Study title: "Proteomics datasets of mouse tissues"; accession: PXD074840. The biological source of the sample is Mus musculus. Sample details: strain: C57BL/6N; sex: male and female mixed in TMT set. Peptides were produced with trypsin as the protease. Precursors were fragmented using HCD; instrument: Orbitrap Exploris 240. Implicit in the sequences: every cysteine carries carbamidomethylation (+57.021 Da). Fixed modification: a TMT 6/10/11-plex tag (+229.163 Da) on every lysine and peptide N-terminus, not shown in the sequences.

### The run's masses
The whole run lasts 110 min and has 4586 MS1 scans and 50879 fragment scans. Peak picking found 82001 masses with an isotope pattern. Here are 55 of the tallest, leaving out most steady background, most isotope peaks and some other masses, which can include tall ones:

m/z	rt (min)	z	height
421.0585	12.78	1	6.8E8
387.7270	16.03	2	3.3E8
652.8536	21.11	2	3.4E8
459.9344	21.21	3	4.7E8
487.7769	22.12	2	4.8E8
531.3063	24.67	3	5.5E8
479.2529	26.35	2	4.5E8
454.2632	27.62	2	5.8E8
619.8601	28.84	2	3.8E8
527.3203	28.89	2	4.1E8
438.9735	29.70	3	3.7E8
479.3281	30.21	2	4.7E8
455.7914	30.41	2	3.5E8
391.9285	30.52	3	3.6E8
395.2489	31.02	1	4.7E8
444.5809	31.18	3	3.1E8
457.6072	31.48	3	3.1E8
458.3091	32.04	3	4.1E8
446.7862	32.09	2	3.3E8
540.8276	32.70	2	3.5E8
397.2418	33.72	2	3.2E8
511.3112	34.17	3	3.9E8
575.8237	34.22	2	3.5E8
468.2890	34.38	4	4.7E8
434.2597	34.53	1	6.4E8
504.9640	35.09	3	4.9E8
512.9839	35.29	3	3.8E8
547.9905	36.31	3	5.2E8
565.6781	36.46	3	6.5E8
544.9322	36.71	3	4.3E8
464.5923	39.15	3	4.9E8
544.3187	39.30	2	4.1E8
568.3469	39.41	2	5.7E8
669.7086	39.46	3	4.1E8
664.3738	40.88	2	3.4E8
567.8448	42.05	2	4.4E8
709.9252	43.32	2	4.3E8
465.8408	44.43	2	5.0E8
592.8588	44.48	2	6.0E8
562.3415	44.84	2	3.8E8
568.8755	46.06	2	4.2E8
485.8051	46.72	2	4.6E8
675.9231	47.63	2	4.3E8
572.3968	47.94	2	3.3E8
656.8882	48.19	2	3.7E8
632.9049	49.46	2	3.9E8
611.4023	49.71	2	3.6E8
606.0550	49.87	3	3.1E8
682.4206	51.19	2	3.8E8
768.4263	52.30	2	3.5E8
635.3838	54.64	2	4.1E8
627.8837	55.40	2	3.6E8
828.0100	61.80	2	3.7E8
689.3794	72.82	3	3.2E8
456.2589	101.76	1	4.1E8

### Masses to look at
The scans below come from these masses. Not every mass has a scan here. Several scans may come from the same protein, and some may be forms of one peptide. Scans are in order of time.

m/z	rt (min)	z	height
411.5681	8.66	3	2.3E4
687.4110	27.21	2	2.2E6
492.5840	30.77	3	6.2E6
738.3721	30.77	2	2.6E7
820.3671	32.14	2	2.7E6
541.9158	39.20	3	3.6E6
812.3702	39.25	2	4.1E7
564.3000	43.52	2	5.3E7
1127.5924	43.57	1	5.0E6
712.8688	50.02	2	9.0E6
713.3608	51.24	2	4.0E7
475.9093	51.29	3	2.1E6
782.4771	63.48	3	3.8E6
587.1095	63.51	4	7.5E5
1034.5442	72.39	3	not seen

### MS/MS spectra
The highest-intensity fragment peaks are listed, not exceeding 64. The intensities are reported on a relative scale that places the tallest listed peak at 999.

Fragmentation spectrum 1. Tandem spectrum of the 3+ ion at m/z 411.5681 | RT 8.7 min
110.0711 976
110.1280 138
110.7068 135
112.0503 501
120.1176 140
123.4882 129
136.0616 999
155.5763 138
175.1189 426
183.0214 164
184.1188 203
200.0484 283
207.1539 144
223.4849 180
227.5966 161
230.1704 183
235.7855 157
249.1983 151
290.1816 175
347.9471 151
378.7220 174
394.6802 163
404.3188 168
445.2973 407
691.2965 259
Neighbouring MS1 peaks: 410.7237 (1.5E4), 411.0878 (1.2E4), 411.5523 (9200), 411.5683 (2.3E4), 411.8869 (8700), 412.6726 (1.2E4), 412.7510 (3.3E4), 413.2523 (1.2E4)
Call: none found

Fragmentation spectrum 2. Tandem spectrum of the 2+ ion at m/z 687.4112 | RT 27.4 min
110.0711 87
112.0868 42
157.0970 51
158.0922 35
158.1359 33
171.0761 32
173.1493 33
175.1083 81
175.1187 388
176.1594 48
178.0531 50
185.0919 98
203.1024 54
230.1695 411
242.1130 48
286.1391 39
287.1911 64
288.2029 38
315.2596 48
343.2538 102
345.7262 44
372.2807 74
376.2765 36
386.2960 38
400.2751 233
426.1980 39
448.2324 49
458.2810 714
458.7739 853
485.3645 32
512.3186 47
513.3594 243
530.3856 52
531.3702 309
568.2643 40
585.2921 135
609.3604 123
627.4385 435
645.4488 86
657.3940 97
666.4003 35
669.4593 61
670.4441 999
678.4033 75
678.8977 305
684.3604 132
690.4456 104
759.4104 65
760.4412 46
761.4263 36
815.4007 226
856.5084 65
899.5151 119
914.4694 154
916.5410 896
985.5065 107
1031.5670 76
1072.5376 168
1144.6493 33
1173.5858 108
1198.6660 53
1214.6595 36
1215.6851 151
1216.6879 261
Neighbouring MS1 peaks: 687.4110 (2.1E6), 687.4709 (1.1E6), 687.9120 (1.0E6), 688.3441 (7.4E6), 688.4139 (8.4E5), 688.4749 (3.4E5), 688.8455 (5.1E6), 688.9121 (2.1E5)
Call: LDPETGKR
Estimated probability: 75%
Next best: none
Source protein: Regucalcin (Rgn, Q64374), if the peptide is right
Explained peaks:
- imm R-NH3, 112.0868
- y1-NH3, 158.0922
- y1, 175.1187
- tag ion, 230.1695
- a1, 315.2596
- b1, 343.2538
- y4(2+), 345.7262
- b2, 458.2810
- y6(2+), 458.7739
- p-H2O(2+), 678.4033
- p-NH3(2+), 678.8977
- y4, 690.4456
- y6-NH3, 899.5151
- y6, 916.5410
- y7, 1031.5670

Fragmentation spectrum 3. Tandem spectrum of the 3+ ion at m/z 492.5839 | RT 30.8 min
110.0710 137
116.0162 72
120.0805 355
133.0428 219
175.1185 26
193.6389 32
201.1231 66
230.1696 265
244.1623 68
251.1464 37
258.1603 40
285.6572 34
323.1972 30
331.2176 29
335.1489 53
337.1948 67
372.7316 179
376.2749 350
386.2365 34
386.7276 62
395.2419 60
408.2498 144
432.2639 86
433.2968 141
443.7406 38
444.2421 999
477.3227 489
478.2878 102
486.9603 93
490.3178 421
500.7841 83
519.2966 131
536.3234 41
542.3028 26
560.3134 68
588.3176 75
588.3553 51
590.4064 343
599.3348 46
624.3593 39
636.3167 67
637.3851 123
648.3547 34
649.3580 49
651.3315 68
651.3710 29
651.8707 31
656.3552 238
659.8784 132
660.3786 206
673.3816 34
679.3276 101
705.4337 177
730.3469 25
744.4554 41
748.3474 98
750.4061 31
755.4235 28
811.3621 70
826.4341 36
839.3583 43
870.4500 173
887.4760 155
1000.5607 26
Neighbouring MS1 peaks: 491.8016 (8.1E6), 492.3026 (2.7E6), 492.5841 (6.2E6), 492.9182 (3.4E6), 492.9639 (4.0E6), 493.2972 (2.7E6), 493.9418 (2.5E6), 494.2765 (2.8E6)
Call: TTSCCFGGK
Estimated probability: 99%
Next best: none
Source protein: Regucalcin (Rgn, Q64374)
Explained peaks:
- imm F, 120.0805
- imm C(cam), 133.0428
- tag ion, 230.1696
- b1, 331.2176
- y1, 376.2749
- b2, 432.2639
- y2, 433.2968
- y3, 490.3178
- b3, 519.2966
- y4, 637.3851
- a4, 651.3315
- b4, 679.3276
- a5, 811.3621
- b5, 839.3583

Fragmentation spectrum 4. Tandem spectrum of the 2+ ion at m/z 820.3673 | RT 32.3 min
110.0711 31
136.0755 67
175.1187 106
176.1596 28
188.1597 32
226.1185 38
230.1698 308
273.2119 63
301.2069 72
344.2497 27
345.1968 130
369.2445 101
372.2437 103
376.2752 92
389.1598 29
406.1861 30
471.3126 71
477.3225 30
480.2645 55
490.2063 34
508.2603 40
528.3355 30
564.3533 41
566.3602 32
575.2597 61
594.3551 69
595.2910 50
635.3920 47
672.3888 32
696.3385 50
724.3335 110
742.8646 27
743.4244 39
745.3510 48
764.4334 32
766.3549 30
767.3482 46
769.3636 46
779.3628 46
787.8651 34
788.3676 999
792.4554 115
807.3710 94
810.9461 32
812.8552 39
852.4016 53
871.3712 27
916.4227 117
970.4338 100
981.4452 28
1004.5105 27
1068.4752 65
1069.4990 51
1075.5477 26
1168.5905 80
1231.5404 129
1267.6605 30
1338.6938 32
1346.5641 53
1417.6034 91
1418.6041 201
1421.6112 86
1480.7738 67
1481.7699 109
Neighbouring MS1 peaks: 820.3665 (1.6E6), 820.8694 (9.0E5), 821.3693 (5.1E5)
Call: DYSEM[Oxidation]YVTCAR
Estimated probability: 90%
Next best: none
Source protein: Regucalcin (Rgn, Q64374)
Explained peaks:
- imm Y, 136.0755
- y1, 175.1187
- tag ion, 230.1698
- b1, 345.1968
- y3-NH3, 389.1598
- y3, 406.1861
- a2, 480.2645
- y4-NH3, 490.2063
- b2, 508.2603
- b3, 595.2910
- a4, 696.3385
- b4, 724.3335
- y6, 769.3636
- p-CH4SO(2+), 788.3676
- b5-CH4SO, 807.3710
- y7-CH4SO, 852.4016
- b5, 871.3712
- b6-CH4SO, 970.4338
- y8-CH4SO, 981.4452
- y9-CH4SO, 1068.4752
- b7-CH4SO, 1069.4990
- y10-CH4SO, 1231.5404

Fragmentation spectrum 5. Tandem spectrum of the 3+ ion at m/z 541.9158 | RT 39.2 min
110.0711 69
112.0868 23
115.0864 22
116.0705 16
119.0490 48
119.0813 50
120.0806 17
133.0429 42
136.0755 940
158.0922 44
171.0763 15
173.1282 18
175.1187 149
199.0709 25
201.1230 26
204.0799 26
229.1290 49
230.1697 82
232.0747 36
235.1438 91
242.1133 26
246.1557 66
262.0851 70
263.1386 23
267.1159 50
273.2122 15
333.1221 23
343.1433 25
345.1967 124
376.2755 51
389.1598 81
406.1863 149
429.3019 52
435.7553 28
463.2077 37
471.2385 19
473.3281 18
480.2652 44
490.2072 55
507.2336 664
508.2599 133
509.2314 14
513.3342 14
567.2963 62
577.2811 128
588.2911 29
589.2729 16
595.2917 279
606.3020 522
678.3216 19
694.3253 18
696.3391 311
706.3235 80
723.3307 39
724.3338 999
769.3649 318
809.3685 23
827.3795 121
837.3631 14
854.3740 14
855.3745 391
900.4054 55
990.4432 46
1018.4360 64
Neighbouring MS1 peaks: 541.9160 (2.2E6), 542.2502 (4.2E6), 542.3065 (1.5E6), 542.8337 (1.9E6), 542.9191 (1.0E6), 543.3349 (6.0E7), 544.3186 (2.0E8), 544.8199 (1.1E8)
Against scan 4, the neutral mass is about 15.99 Da lighter. The peaks in common include scan 4's b1, b2, b3, b4, y1, y3 and y6. Moved by the same mass: scan 4's b5 to 855.3745.
Call: DYSEMYVTCAR
Estimated probability: 99%
Next best: none
Source protein: Regucalcin (Rgn, Q64374)
Explained peaks:
- imm R-NH3, 112.0868
- imm C(cam), 133.0429
- imm Y, 136.0755
- y1-NH3, 158.0922
- int VT-CO, 173.1282
- y1, 175.1187
- int VT, 201.1230
- int CA-CO, 204.0799
- y2-NH3, 229.1290
- tag ion, 230.1697
- int CA, 232.0747
- int YV-CO, 235.1438
- y2, 246.1557
- int TC, 262.0851
- int YV, 263.1386
- int TCA, 333.1221
- b1, 345.1967
- y3-NH3, 389.1598
- y3, 406.1863
- a2, 480.2652
- y4-NH3, 490.2072
- y4, 507.2336
- b2, 508.2599
- a3, 567.2963
- b3-H2O, 577.2811
- y5-H2O, 588.2911
- y5-NH3, 589.2729
- b3, 595.2917
- y5, 606.3020
- a4, 696.3391
- b4-H2O, 706.3235
- b4, 724.3338
- y6, 769.3649
- a5, 827.3795
- b5-H2O, 837.3631
- b5, 855.3745
- y7, 900.4054
- a6, 990.4432
- b6, 1018.4360

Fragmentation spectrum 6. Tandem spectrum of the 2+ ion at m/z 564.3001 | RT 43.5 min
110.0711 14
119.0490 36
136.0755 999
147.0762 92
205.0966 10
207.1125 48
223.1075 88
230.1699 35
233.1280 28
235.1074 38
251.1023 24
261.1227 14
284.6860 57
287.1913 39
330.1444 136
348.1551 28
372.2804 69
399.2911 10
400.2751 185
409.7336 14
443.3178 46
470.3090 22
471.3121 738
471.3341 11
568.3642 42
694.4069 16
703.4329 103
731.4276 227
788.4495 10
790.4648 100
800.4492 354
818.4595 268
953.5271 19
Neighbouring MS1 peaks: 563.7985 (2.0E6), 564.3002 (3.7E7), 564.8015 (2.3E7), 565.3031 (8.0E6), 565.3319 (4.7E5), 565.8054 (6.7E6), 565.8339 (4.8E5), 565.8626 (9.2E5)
Call: GIAPYSYAG
Estimated probability: 99%
Next best: none
Source protein: Regucalcin (Rgn, Q64374)
Explained peaks:
- imm Y, 136.0755
- y2, 147.0762
- int YA-CO, 207.1125
- int YS-CO, 223.1075
- tag ion, 230.1699
- int PY-CO, 233.1280
- int YA, 235.1074
- int YS, 251.1023
- int PY, 261.1227
- b1, 287.1913
- int PYS-H2O, 330.1444
- int PYS, 348.1551
- a2, 372.2804
- b2, 400.2751
- a3, 443.3178
- b3, 471.3121
- b4, 568.3642
- a5, 703.4329
- b5, 731.4276
- a6, 790.4648
- b6-H2O, 800.4492
- b6, 818.4595

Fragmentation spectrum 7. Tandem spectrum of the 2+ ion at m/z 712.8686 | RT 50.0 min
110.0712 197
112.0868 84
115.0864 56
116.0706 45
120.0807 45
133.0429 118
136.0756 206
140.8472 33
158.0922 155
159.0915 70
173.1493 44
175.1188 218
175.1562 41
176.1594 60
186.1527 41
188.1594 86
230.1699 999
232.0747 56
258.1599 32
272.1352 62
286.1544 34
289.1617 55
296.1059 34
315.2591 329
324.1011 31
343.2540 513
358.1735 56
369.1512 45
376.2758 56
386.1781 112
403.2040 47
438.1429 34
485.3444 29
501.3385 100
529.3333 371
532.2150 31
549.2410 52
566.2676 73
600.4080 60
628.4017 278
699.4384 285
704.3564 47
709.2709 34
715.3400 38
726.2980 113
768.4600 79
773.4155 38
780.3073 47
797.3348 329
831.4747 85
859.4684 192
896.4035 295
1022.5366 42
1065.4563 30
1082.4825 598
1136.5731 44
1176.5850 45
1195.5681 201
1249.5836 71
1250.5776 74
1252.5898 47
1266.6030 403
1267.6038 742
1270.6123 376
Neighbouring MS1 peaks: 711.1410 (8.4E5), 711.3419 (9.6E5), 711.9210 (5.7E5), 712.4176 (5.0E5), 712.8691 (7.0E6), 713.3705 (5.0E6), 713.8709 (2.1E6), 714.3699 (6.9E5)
Call: LWVACYNGGR
Estimated probability: 99%
Next best: none
Source protein: Regucalcin (Rgn, Q64374)
Explained peaks:
- imm R-NH3, 112.0868
- imm C(cam), 133.0429
- imm Y, 136.0756
- y1-NH3, 158.0922
- imm W, 159.0915
- y1, 175.1188
- tag ion, 230.1699
- int AC, 232.0747
- int WV-CO, 258.1599
- y3-NH3, 272.1352
- int WV, 286.1544
- y3, 289.1617
- int CY-CO, 296.1059
- a1, 315.2591
- int CY, 324.1011
- b1, 343.2540
- y4-NH3, 386.1781
- y4, 403.2040
- int CYN, 438.1429
- a2, 501.3385
- b2, 529.3333
- y5-NH3, 549.2410
- y5, 566.2676
- a3, 600.4080
- b3, 628.4017
- b4, 699.4384
- p-NH3(2+), 704.3564
- y6-NH3, 709.2709
- y6, 726.2980
- y7-NH3, 780.3073
- y7, 797.3348
- a5, 831.4747
- b5, 859.4684
- y8, 896.4035
- b6, 1022.5366
- y9-NH3, 1065.4563
- y9, 1082.4825
- b7, 1136.5731

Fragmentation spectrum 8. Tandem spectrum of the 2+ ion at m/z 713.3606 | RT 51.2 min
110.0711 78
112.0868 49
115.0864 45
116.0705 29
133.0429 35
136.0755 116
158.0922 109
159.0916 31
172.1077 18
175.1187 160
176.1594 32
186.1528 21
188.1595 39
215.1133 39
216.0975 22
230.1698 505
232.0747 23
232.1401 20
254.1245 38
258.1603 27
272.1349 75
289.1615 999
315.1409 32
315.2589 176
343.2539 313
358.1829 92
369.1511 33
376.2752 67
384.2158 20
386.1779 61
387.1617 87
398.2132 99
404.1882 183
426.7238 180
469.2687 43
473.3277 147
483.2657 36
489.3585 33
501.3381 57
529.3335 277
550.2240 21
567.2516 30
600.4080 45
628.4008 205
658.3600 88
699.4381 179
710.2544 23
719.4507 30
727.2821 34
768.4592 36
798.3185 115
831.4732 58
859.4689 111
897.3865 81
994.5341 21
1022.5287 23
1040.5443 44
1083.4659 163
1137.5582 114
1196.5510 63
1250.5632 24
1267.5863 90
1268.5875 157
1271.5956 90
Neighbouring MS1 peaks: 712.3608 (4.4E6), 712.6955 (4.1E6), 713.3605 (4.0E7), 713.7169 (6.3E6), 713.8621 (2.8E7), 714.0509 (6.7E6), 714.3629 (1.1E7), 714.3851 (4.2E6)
Relative to scan 7, this peptide measures about 0.98 Da heavier. Recurring here: scan 7's b1, b2, b3, b4, b5, b6, y1 and y3. Moved by the same mass: scan 7's b7 to 1137.5582, y4 to 404.1882, y5 to 567.2516, y6 to 727.2821, y7 to 798.3185.
Call: LWVACYN[Deamidated]GGR
Estimated probability: 99%
Next best: none
Source protein: Regucalcin (Rgn, Q64374)
Explained peaks:
- imm R-NH3, 112.0868
- imm C(cam), 133.0429
- imm Y, 136.0755
- y1-NH3, 158.0922
- imm W, 159.0916
- y1, 175.1187
- y2-NH3, 215.1133
- tag ion, 230.1698
- int AC, 232.0747
- y2, 232.1401
- y3-NH3, 272.1349
- y3, 289.1615
- a1, 315.2589
- b1, 343.2539
- y4-H2O, 386.1779
- y4-NH3, 387.1617
- y4, 404.1882
- a2, 501.3381
- b2, 529.3335
- y5-NH3, 550.2240
- y5, 567.2516
- a3, 600.4080
- b3, 628.4008
- b4, 699.4381
- y6-NH3, 710.2544
- y6, 727.2821
- y7, 798.3185
- a5, 831.4732
- b5, 859.4689
- y8, 897.3865
- a6, 994.5341
- b6, 1022.5287
- y9, 1083.4659
- b7, 1137.5582

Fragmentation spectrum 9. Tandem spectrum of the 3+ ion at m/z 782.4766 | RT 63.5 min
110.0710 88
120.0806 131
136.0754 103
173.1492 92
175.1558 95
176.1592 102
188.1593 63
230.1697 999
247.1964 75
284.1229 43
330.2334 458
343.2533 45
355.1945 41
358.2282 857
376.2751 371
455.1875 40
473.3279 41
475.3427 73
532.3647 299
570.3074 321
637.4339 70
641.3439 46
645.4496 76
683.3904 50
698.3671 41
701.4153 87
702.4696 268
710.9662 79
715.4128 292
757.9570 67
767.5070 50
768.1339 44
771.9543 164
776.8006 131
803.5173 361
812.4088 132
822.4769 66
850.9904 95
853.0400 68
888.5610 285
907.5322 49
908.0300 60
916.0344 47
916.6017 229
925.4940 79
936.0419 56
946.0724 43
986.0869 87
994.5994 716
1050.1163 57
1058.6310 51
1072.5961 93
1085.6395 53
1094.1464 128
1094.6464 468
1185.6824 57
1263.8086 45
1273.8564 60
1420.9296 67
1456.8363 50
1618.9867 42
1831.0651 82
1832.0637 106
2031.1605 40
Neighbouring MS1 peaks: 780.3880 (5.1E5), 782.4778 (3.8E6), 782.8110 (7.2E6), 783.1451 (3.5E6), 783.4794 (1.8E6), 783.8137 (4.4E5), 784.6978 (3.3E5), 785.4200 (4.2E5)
Call: QPDAGNIFKITGLGVK
Estimated probability: 99%
Next best: none
Source protein: Regucalcin (Rgn, Q64374)
Explained peaks:
- imm F, 120.0806
- tag ion, 230.1697
- int PDA, 284.1229
- a1, 330.2334
- b1, 358.2282
- y1, 376.2751
- int PDAGN, 455.1875
- y2, 475.3427
- y3, 532.3647
- b3, 570.3074
- y8(2+), 637.4339
- b4, 641.3439
- y4, 645.4496
- b5, 698.3671
- y5, 702.4696
- y9(2+), 710.9662
- b9(2+), 715.4128
- y10(2+), 767.5070
- b10(2+), 771.9543
- p-NH3(3+), 776.8006
- y6, 803.5173
- b6, 812.4088
- b11(2+), 822.4769
- b12(2+), 850.9904
- y12(2+), 853.0400
- y13(2+), 888.5610
- b13(2+), 907.5322
- b13(2+) isotope, 908.0300
- y7, 916.6017
- b7, 925.4940
- b14(2+), 936.0419
- y14(2+), 946.0724
- y15-NH3(2+), 986.0869
- y15(2+), 994.5994
- y8, 1273.8564
- y9, 1420.9296

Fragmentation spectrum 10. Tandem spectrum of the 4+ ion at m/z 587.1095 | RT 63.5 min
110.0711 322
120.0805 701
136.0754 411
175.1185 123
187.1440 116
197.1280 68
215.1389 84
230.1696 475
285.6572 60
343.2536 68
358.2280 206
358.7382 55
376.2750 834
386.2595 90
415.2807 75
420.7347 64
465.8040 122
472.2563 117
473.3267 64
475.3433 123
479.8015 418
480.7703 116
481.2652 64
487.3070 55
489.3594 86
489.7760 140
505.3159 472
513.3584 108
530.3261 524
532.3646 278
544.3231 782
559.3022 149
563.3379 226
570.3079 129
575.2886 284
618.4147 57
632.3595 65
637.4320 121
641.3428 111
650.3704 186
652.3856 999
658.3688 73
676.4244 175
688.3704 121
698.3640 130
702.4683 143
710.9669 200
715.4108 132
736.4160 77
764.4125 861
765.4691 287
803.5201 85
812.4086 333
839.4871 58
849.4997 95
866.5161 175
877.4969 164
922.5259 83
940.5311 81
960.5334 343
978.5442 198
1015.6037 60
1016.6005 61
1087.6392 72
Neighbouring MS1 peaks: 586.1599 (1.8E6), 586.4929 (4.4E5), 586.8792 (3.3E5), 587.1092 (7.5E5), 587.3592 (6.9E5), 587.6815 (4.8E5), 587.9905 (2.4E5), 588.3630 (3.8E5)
Same neutral mass as scan 9, at another charge and at about the same time. Shared peaks include scan 9's b9(2+), y1, y2, y3, y5, y6, y8(2+) and y9(2+).
Call: QPDAGNIFKITGLGVK
Estimated probability: 99%
Next best: none
Source protein: Regucalcin (Rgn, Q64374)
Explained peaks:
- imm F, 120.0805
- tag ion, 230.1696
- b1, 358.2280
- y1, 376.2750
- y2, 475.3433
- y3, 532.3646
- b3, 570.3079
- int IFK, 618.4147
- y8(2+), 637.4320
- b4, 641.3428
- b5, 698.3640
- y5, 702.4683
- y9(2+), 710.9669
- b9(2+), 715.4108
- y6, 803.5201
- b6, 812.4086

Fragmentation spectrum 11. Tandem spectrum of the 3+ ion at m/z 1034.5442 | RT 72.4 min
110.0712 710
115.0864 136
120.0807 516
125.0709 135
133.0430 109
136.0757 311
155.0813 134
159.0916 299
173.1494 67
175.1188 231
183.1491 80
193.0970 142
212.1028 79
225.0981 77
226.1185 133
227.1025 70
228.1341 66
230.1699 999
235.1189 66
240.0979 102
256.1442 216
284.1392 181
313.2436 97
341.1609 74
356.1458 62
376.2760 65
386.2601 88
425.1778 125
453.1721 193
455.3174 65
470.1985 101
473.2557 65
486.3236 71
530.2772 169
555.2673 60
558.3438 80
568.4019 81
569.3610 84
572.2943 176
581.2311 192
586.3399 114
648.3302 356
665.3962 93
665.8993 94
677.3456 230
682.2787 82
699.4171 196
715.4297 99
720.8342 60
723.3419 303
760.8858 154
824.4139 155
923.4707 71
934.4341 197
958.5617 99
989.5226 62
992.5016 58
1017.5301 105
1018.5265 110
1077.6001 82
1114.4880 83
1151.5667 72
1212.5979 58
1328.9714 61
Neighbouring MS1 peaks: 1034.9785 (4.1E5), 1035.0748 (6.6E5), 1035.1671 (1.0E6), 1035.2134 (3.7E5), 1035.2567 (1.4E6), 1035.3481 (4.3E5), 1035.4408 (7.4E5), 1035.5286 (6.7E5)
Call: GEGILCGTPEEVWDCIKPVASGLR
Estimated probability: 90%
Next best: none
Source protein: StAR-related lipid transfer protein 5 (Stard5, Q9EPQ7)
Explained peaks:
- imm C(cam), 133.0430
- imm W, 159.0916
- y1, 175.1188
- tag ion, 230.1699
- b3, 473.2557
- a4, 558.3438
- b4, 586.3399
- y10(2+), 665.3962
- y10(2+) isotope, 665.8993
- b5, 699.4171
- a8, 989.5226
- b8, 1017.5301
- b8 isotope, 1018.5265

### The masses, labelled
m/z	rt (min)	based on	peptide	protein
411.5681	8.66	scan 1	unlabelled	-
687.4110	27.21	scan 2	LDPETGKR (uncertain)	Rgn, if the peptide is right
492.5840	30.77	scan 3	TTSCCFGGK	Rgn
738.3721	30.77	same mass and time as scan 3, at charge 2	TTSCCFGGK	Rgn
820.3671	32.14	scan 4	DYSEM[Oxidation]YVTCAR	Rgn
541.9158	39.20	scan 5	DYSEMYVTCAR	Rgn
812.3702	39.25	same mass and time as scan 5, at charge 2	DYSEMYVTCAR	Rgn
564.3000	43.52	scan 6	GIAPYSYAG	Rgn
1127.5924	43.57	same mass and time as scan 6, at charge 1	GIAPYSYAG	Rgn
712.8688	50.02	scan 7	LWVACYNGGR	Rgn
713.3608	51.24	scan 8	LWVACYN[Deamidated]GGR	Rgn
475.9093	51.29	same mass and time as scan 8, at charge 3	LWVACYN[Deamidated]GGR	Rgn
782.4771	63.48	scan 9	QPDAGNIFKITGLGVK	Rgn
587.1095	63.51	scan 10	QPDAGNIFKITGLGVK	Rgn
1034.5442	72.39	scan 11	GEGILCGTPEEVWDCIKPVASGLR	Stard5

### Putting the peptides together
- Scans 3, 4, 5, 6, 7, 8, 9 and 10: 5 peptides of Regucalcin (Rgn, Q64374). These scans cover residues 214-223, 245-264 and 275-299 of its 299 residues. Scan 2 may belong here too.